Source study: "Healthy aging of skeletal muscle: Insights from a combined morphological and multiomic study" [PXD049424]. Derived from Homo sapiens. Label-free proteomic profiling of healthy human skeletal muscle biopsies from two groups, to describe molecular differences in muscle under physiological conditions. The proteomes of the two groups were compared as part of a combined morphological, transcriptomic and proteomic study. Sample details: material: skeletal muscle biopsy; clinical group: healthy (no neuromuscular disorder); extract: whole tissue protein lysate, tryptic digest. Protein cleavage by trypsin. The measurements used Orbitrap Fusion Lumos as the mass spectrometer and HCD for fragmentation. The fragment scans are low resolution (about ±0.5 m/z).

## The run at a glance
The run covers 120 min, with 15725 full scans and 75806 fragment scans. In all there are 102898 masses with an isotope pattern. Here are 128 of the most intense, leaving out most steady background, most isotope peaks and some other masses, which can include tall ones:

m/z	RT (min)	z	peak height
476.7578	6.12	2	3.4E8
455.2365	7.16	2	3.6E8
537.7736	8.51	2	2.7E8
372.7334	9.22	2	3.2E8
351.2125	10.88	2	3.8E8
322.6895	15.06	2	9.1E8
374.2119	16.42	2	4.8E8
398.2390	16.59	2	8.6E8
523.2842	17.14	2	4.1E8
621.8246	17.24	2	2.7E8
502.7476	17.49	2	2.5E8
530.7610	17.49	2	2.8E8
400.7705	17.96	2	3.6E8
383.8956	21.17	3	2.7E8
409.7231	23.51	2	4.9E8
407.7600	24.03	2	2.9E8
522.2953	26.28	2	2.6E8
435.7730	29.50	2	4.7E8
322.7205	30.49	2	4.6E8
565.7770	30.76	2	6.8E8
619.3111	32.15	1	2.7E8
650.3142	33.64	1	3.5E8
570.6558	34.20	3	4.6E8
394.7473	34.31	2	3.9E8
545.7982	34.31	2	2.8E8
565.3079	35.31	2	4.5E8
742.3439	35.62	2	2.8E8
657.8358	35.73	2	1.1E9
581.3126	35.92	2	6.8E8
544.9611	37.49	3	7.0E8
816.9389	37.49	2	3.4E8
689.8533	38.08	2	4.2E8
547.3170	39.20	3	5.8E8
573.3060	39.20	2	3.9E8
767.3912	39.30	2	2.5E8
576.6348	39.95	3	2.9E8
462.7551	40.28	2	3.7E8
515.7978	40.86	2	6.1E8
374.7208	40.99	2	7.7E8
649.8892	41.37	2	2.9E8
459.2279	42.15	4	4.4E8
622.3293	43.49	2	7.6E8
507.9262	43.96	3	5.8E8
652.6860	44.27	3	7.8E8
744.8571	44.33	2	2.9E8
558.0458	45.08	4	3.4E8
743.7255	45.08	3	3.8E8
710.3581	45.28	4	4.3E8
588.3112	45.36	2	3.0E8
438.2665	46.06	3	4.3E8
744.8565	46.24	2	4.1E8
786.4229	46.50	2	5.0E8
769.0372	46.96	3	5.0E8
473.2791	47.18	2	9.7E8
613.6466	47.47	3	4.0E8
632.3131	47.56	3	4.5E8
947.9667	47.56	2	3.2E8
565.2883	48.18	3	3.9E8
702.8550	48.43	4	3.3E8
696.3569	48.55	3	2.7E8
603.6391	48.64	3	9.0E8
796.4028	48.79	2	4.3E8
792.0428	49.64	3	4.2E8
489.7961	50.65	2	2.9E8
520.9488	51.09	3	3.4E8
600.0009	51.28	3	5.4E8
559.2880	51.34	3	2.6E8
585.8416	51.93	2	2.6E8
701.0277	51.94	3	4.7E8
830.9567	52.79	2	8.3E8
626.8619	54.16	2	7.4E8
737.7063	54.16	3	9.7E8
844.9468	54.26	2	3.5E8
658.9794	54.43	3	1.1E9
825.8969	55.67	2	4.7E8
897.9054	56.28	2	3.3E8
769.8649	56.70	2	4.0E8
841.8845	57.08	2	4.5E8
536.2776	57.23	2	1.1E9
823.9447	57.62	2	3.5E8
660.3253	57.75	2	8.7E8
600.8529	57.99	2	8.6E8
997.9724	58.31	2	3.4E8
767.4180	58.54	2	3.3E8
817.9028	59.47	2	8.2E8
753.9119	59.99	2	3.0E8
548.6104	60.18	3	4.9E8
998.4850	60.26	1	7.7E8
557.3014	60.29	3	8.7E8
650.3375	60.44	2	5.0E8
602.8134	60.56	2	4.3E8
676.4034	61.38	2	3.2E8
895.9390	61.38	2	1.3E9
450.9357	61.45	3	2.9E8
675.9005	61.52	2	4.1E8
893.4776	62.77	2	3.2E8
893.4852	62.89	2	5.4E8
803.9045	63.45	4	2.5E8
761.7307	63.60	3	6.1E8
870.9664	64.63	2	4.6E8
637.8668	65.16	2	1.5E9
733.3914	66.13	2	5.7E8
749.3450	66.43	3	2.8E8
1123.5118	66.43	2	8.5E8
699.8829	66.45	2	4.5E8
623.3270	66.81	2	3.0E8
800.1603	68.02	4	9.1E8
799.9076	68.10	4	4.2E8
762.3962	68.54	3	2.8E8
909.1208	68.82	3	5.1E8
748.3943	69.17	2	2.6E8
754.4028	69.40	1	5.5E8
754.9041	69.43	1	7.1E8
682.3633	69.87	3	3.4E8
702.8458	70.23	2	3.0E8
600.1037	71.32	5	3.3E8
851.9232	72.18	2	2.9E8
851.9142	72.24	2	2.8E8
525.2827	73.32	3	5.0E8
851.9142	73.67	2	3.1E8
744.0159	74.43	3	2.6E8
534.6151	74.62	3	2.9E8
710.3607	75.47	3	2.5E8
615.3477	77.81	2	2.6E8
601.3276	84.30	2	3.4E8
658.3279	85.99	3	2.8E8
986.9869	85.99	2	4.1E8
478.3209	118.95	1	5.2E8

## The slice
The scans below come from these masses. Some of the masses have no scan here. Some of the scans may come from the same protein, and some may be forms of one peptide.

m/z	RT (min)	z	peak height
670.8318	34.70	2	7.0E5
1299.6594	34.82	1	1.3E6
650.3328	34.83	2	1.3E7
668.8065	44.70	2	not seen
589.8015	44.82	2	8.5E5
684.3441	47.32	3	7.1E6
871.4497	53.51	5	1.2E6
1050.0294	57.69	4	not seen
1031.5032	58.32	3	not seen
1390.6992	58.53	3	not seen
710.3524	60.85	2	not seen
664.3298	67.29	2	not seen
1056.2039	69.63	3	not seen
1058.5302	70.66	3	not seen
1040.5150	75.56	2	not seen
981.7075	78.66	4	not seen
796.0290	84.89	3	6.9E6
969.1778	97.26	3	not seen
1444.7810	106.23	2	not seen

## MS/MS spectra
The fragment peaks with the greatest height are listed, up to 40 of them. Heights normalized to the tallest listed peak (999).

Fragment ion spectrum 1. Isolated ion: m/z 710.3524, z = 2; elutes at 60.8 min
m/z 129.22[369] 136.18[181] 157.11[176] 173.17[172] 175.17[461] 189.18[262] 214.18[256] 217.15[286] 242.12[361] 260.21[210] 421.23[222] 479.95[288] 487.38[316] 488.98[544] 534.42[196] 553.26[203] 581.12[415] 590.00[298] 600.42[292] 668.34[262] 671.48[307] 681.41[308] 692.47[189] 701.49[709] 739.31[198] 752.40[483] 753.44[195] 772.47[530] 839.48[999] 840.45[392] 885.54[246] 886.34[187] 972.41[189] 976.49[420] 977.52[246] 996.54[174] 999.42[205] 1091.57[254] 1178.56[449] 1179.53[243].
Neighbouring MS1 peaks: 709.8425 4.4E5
Sequence: (+27.99)-GGVSDHSAFLFVR [moderate]
Matched peaks:
mz,ion
157.11,y1-H2O
175.17,y1
214.18,a3
242.12,b3
421.23,y3
479.95,y8-H2O 2+
488.98,y8 2+
534.42,y4
553.26,a6
581.12,b6
590.00,y10 2+
668.34,b7
681.41,y5
701.49,p-H2O 2+
739.31,b8
752.40,y6
753.44,y6 13C
839.48,y7
840.45,y7 13C
976.49,y8
977.52,y8 13C
999.42,b10
1091.57,y9
1178.56,y10
1179.53,y10 13C

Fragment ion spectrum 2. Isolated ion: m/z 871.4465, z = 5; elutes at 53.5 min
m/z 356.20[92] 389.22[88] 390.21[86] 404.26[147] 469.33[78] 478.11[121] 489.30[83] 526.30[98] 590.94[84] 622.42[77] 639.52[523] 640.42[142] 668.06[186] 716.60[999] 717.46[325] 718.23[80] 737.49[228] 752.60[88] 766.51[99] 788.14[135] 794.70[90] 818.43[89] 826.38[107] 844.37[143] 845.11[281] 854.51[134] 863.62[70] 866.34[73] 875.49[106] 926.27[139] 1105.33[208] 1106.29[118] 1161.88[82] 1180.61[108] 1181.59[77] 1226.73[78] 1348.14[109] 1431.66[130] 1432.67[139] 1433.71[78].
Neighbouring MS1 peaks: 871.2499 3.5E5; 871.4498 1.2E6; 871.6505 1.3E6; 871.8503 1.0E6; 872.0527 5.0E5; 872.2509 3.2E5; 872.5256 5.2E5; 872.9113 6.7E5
Sequence: RLQAVHLEGEKEIAIYQDDLEGDAQVPGPPTGVHAS(+27.99)EISR [very weak]; RLQAVHLEGEKEIAIYQDDLEGDAQVPGPPTGVHASEIS(+27.99)R [very weak]; RLQAVHLEGEKEIAIYQDDLEGDAQVPGPPT(+27.99)GVHASEISR [very weak]
Matched peaks for the leading candidate:
mz,ion
469.33,b4
622.42,b11-H2O 2+
716.60,y14 2+
752.60,b13 2+
766.51,y15 2+
788.14,b14 2+
818.43,b7
844.37,b15 2+
866.34,y17 2+
875.49,b23 3+
926.27,y8 or b16 2+
1105.33,b19 2+
1161.88,b20 2+
1348.14,b24 2+
1432.67,y14
1433.71,y14 13C

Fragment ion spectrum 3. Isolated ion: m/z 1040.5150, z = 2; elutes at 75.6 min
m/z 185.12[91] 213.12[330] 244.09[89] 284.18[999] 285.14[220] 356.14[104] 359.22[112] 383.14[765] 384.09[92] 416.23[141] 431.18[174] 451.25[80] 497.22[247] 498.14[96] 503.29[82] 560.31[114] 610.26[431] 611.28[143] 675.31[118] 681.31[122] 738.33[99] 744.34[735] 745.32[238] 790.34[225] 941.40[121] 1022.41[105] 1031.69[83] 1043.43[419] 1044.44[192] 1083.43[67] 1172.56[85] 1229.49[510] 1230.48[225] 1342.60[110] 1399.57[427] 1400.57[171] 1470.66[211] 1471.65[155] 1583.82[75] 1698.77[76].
Sequence: (+27.99)-IAAVNLAGIGEPSDPSEHFK [strong]
Matched peaks:
mz,ion
185.12,a2
213.12,b2
284.18,b3
383.14,b4
384.09,b4 13C
431.18,y3
497.22,b5
498.14,b5 13C
560.31,y4
610.26,b6
611.28,b6 13C
681.31,b7
738.33,b8
744.34,y6
745.32,y6 13C
1031.69,p-H2O 2+
1043.43,y9
1044.44,y9 13C
1172.56,y10
1229.49,y11
1230.48,y11 13C
1342.60,y12
1399.57,y13
1400.57,y13 13C
1470.66,y14
1471.65,y14 13C
1583.82,y15

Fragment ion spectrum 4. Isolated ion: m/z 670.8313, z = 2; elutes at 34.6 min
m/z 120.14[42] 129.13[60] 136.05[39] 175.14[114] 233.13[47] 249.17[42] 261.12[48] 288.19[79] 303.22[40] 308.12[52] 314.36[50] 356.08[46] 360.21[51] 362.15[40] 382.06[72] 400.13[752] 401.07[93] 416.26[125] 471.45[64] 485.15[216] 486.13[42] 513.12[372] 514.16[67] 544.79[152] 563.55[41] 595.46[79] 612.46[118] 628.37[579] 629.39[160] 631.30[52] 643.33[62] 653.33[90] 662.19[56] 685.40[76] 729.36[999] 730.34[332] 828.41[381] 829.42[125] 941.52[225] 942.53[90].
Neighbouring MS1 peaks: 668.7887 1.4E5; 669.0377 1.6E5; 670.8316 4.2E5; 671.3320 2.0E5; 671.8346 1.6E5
Sequence: C(+47.98)TM(+15.99)LVTPDLKR [strong]
Matched peaks:
mz,ion
175.14,y1
303.22,y2
382.06,b3-H2O
400.13,b3
401.07,b3 13C
416.26,y3
471.45,y8 2+
485.15,a4
513.12,b4
514.16,b4 13C
544.79,y9 2+
595.46,y10 2+
628.37,y5
629.39,y5 13C
729.36,y6
730.34,y6 13C
828.41,y7
829.42,y7 13C
941.52,y8
942.53,y8 13C

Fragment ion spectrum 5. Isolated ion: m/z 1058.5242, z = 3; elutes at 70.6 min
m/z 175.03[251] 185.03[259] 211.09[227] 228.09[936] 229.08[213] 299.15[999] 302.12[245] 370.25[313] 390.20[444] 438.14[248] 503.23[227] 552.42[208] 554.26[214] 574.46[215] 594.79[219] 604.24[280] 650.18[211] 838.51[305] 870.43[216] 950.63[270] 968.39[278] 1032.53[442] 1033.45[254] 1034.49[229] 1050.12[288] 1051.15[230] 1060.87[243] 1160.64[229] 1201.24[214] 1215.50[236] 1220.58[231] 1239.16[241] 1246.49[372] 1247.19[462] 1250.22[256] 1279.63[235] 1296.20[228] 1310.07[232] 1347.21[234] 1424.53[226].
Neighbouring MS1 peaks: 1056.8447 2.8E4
Sequence: VQAALTVPSHPYGITLLNC(+47.98)DGHSM(+15.99)TLGWK [very weak]
Matched peaks:
mz,ion
211.09,b2-NH3
228.09,b2
299.15,b3
370.25,b4
390.20,y3
503.23,y4
574.46,y10 2+
604.24,y5
838.51,y7
870.43,y15 2+
1032.53,y9
1033.45,y9 13C
1246.49,y22 2+

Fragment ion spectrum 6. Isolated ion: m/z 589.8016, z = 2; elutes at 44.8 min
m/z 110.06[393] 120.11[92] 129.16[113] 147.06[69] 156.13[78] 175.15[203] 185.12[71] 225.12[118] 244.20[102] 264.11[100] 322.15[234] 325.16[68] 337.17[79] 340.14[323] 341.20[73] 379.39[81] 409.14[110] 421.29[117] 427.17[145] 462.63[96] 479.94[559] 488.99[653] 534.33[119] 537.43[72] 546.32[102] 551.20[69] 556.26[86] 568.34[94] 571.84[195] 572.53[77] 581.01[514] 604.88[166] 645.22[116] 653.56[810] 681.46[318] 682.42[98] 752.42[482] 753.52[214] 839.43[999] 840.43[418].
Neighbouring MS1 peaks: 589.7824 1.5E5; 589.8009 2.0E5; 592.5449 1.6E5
Sequence: SDHSAFLFVR [very strong]
Matched peaks:
mz,ion
110.06,imm H
120.11,imm F
175.15,y1
185.12,b2-H2O
322.15,b3-H2O
340.14,b3
409.14,b4-H2O
421.29,y3
427.17,b4
488.99,y8 2+
534.33,y4
537.43,y9-H2O 2+
546.32,y9 2+
581.01,p-H2O 2+
645.22,b6
681.46,y5
682.42,y5 13C
752.42,y6
753.52,y6 13C
839.43,y7
840.43,y7 13C

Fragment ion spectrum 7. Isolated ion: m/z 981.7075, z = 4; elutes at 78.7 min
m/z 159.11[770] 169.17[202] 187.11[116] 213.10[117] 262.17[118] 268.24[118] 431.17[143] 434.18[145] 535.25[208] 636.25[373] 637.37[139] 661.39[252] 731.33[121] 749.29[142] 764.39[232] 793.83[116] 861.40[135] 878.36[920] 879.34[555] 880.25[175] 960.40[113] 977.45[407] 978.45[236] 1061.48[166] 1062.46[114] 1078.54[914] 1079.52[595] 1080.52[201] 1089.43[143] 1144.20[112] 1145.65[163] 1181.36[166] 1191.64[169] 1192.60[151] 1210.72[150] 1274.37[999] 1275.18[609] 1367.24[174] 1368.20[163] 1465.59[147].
Sequence: APVYSGSSPVSGYFVDFREEDAGEWITVNQTTTASR [strong]
Matched peaks:
mz,ion
159.11,imm W
169.17,b2
262.17,y2
268.24,b3 or y5 2+
431.17,b4
434.18,y4
535.25,y5
636.25,y6
637.37,y6 13C
731.33,b8-H2O
749.29,b8
764.39,y7
861.40,y8-NH3
878.36,y8
879.34,y8 13C
960.40,y9-NH3
977.45,y9
978.45,y9 13C
1061.48,y10-NH3 or a12
1078.54,y10
1079.52,y10 13C
1089.43,b12
1145.65,b21 2+
1181.36,b22 2+
1191.64,y11
1192.60,y11 13C
1274.37,b24 2+
1367.24,b25 2+

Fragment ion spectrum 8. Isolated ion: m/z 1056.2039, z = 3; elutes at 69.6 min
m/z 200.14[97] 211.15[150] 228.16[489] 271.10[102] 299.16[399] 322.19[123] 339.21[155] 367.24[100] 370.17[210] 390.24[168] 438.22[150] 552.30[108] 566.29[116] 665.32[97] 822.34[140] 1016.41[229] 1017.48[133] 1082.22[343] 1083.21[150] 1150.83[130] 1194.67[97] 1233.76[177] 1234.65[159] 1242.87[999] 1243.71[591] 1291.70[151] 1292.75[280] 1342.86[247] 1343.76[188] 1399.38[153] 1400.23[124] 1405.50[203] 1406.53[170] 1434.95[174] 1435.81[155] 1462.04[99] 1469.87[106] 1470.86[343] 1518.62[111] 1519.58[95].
Sequence: VQAALTVPSHPYGITLLNC(+57.02)DGHSMTLGWK [very strong]
Matched peaks:
mz,ion
200.14,a2
211.15,b2-NH3
228.16,b2
271.10,a3
299.16,b3
370.17,b4
390.24,y3
566.29,b6-H2O or y10 2+
665.32,b7-H2O
822.34,y7
1016.41,y9
1017.48,y9 13C
1082.22,y19 2+
1150.83,y20 2+
1233.76,y22-H2O 2+
1242.87,y22 2+
1291.70,y11
1342.86,y24 2+
1399.38,y25 2+
1405.50,y12
1406.53,y12 13C
1434.95,y26 2+ or b14
1518.62,y13
1519.58,y13 13C

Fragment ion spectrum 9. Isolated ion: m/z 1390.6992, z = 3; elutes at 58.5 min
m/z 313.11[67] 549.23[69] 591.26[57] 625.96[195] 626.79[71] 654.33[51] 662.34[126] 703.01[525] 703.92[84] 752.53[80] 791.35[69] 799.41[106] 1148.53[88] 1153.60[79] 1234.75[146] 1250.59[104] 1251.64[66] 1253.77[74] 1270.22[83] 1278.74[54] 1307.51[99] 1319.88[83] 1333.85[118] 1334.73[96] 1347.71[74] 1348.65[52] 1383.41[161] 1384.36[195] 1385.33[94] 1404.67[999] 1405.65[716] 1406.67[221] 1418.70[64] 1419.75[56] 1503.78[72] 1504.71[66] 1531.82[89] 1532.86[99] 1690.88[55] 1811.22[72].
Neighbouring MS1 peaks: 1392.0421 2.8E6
Sequence: LQAVHLEGEKEIAIYQDDLEGDAQVPGPPTGVHASEISR with an M+1 precursor [strong]
Matched peaks:
mz,ion
313.11,b3
549.23,b5
591.26,y5
625.96,y12 2+ or y19 3+
654.33,y13 2+
662.34,y6 or b6
703.01,y14 2+
752.53,y15 2+
791.35,b7
799.41,y7
1148.53,b20 2+
1153.60,y11
1250.59,y12
1251.64,y12 13C
1307.51,y13
1319.88,y25 2+
1333.85,b24 2+
1347.71,b12
1348.65,b12 13C
1383.41,b25 2+
1384.36,p-H2O 3+
1404.67,y14
1405.65,y14 13C
1418.70,b13
1419.75,b13 13C
1503.78,y15
1504.71,y15 13C
1531.82,b14
1532.86,y29 2+
1811.22,y34 2+

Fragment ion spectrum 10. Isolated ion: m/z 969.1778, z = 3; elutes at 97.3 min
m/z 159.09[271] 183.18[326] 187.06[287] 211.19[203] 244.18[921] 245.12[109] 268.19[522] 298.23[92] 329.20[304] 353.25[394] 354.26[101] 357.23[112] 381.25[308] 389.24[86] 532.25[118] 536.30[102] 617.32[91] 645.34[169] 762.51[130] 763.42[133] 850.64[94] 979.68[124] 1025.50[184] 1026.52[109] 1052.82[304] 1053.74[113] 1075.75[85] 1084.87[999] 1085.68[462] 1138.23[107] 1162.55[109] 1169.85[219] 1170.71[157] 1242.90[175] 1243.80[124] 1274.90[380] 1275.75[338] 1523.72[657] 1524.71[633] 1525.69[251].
Sequence: SVGLPIGLPLSSM(+15.99)IPYTHFDVQFLEK with an M+1 precursor [strong]
Matched peaks:
mz,ion
159.09,a2
187.06,b2
244.18,b3
329.20,a4
357.23,b4
389.24,y3
536.30,y4
762.51,y12 2+
763.42,y6
979.68,y16 2+
1025.50,y8
1026.52,y8 13C
1075.75,y18-H2O 2+
1084.87,y18 2+
1162.55,y9
1169.85,y20 2+
1274.90,y22 2+
1523.72,y12
1524.71,y12 13C

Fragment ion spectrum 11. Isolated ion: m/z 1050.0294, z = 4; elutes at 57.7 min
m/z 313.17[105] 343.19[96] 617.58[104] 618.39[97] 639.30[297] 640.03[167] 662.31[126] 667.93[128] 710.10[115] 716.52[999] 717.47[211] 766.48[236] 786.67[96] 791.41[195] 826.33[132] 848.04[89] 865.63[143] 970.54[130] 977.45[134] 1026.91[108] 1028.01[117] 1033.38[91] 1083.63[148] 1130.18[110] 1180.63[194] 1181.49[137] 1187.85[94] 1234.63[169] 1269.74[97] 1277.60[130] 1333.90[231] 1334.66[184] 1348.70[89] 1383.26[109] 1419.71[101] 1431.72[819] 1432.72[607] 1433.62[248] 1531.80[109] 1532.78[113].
Sequence: LQAVHLEGEKEIAIYQDDLEGDAQVPGPPTGVHAS(+27.99)EISR [very weak]; LQAVHLEGEKEIAIYQDDLEGDAQVPGPPTGVHASEIS(+27.99)R [very weak]; LQAVHLEGEKEIAIYQDDLEGDAQVPGPPT(+27.99)GVHASEISR [very weak]
Matched peaks for the leading candidate:
mz,ion
313.17,b3
640.03,y12 2+
662.31,b6
710.10,b13 2+
766.48,b14 2+ or y15 2+
791.41,b7
848.04,b15 2+
977.45,b9
1026.91,b18 2+
1083.63,b19 2+
1234.63,b11
1269.74,b23 2+
1333.90,b24 2+ or y25 2+
1383.26,b25 2+
1431.72,b26 2+
1432.72,y14
1433.62,y14 13C
1531.80,y15 or b14

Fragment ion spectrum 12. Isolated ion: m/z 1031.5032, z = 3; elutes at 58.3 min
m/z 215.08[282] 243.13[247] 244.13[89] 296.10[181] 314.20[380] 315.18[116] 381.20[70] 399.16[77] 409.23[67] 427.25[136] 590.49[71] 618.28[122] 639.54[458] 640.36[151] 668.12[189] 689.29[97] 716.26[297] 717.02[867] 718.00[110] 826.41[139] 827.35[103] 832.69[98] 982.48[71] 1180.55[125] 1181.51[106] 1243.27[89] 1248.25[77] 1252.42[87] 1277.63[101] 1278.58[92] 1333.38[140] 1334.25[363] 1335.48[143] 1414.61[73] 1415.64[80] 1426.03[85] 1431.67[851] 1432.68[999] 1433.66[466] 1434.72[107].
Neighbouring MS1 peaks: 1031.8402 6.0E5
Sequence: EIAIYQDDLEGDAQVPGPPTGVHAS(+27.99)EISR [very weak]; EIAIYQDDLEGDAQVPGPPTGVHASEIS(+27.99)R [very weak]
Matched peaks for the leading candidate:
mz,ion
215.08,a2
243.13,b2
296.10,b3-H2O
314.20,b3
399.16,a4
409.23,b4-H2O
427.25,b4
717.02,y14 2+
827.35,y7
982.48,y28-H2O 3+
1181.51,y11
1243.27,y24-H2O 2+
1252.42,y24 2+
1278.58,y12
1333.38,y25 2+
1414.61,y14-H2O
1426.03,y27 2+
1432.68,y14

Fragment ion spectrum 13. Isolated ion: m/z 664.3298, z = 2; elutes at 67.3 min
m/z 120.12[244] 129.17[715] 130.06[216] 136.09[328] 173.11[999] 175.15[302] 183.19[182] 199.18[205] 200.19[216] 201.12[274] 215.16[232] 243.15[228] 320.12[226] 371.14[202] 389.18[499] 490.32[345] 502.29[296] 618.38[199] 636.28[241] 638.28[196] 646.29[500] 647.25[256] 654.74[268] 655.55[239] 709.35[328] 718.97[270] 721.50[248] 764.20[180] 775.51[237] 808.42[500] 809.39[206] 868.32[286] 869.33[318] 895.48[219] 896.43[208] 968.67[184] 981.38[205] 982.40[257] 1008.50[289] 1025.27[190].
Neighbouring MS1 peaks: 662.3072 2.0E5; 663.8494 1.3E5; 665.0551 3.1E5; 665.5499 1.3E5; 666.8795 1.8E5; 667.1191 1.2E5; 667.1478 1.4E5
Sequence: (+27.99)-YQSLVAAYGEAK [weak]
Matched peaks:
mz,ion
129.17,y1-H2O
136.09,imm Y
200.19,y2-H2O
201.12,y2-NH3
320.12,b2
389.18,b3-H2O
502.29,b4-H2O
638.28,y6
709.35,y7
808.42,y8
809.39,y8 13C
981.38,b9
1008.50,y10

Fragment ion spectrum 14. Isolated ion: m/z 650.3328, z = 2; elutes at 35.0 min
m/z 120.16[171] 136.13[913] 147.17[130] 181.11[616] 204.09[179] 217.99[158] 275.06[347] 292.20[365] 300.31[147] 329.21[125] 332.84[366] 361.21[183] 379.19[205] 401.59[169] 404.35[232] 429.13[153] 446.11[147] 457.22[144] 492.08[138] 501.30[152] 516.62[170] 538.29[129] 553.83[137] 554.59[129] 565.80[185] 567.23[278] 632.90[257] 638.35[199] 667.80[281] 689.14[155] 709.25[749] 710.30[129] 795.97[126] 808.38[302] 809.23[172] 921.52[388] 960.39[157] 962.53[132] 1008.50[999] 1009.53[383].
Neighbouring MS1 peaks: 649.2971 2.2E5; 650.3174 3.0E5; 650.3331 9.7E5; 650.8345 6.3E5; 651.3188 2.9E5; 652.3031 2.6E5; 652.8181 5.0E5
Sequence: YQSLVAAYGEAK [very strong]
Matched peaks:
mz,ion
147.17,y1
217.99,y2
275.06,b2-NH3
292.20,b2
329.21,y3-H2O
361.21,b3-H2O
379.19,b3
567.23,y5
638.35,y6
709.25,y7
710.30,y7 13C
808.38,y8
809.23,y8 13C
921.52,y9
1008.50,y10
1009.53,y10 13C

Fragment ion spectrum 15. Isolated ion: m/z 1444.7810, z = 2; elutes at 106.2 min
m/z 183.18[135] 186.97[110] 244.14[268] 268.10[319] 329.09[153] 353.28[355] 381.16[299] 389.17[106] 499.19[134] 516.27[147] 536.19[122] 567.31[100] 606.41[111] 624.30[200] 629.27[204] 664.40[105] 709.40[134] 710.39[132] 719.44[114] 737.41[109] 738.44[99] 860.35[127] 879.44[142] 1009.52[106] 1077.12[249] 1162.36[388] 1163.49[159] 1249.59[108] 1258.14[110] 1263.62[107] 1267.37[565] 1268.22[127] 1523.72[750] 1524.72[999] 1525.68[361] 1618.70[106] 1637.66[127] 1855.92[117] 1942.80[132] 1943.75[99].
Sequence: SVGLPIGLPLSSMIPYTHFDVQFLEK [strong]
Matched peaks:
mz,ion
186.97,b2
244.14,b3
329.09,a4
389.17,y3
536.19,y4
567.31,b6
606.41,b7-H2O
624.30,b7
664.40,y5
709.40,a8
719.44,b8-H2O
737.41,b8
860.35,y7-H2O
1162.36,y9
1163.49,y9 13C
1263.62,y10
1523.72,y12
1618.70,y13-H2O

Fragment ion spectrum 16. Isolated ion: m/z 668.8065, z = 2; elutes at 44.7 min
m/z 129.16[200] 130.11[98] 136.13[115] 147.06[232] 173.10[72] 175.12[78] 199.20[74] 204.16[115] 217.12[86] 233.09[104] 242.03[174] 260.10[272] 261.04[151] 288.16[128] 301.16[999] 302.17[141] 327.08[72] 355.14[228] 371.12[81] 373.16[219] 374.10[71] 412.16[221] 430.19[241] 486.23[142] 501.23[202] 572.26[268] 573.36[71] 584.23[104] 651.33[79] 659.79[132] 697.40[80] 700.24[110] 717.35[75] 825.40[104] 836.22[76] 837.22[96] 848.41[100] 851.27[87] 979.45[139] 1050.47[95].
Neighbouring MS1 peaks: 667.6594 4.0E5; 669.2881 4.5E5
Sequence: DGSLIC(+47.98)QAAEPGK [strong]
Matched peaks:
mz,ion
129.16,y1-H2O
147.06,y1
173.10,b2
204.16,y2
242.03,b3-H2O
260.10,b3
301.16,y3
355.14,b4-H2O
373.16,b4
374.10,b4 13C
412.16,y4-H2O
430.19,y4
486.23,b5
501.23,y5
572.26,y6
573.36,y6 13C
659.79,p-H2O 2+
700.24,y7
836.22,b8
851.27,y8

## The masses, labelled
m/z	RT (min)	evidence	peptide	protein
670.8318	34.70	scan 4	C(+47.98)TM(+15.99)LVTPDLKR	MYOM2
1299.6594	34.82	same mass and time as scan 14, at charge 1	YQSLVAAYGEAK	MYOM2
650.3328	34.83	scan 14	YQSLVAAYGEAK	MYOM2
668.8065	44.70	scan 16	DGSLIC(+47.98)QAAEPGK	MYOM2
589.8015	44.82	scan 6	SDHSAFLFVR	MYOM2
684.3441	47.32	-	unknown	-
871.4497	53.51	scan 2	RLQAVHLEGEKEIAIYQDDLEGDAQVPGPPTGVHAS(+27.99)EISR (only a guess)	MYOM2, if the peptide is right
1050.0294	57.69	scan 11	LQAVHLEGEKEIAIYQDDLEGDAQVPGPPTGVHAS(+27.99)EISR (site uncertain)	MYOM2
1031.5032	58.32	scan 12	EIAIYQDDLEGDAQVPGPPTGVHAS(+27.99)EISR (only a guess)	MYOM2, if the peptide is right
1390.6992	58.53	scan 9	LQAVHLEGEKEIAIYQDDLEGDAQVPGPPTGVHASEISR with an M+1 precursor	MYOM2
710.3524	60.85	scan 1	(+27.99)-GGVSDHSAFLFVR (uncertain)	MYOM2, if the peptide is right
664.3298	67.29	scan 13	(+27.99)-YQSLVAAYGEAK (only a guess)	MYOM2, if the peptide is right
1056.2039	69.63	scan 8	VQAALTVPSHPYGITLLNC(+57.02)DGHSMTLGWK	MYOM2
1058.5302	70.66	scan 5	VQAALTVPSHPYGITLLNC(+47.98)DGHSM(+15.99)TLGWK (only a guess)	MYOM2, if the peptide is right
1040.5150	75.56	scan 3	(+27.99)-IAAVNLAGIGEPSDPSEHFK	MYOM2
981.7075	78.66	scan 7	APVYSGSSPVSGYFVDFREEDAGEWITVNQTTTASR	MYOM2
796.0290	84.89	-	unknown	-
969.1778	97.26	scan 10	SVGLPIGLPLSSM(+15.99)IPYTHFDVQFLEK with an M+1 precursor	MYOM2
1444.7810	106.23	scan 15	SVGLPIGLPLSSMIPYTHFDVQFLEK	MYOM2

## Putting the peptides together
- Scans 3, 4, 6, 7, 8, 9, 10, 11, 14, 15 and 16: 9 peptides of Myomesin-2 (MYOM2, P54296). These scans cover residues 89-100, 190-202, 258-283, 299-309, 364-373, 486-524, 704-732, 785-804 and 835-870 of its 1465 residues. Scans 1, 2, 5, 12 and 13 may belong here too.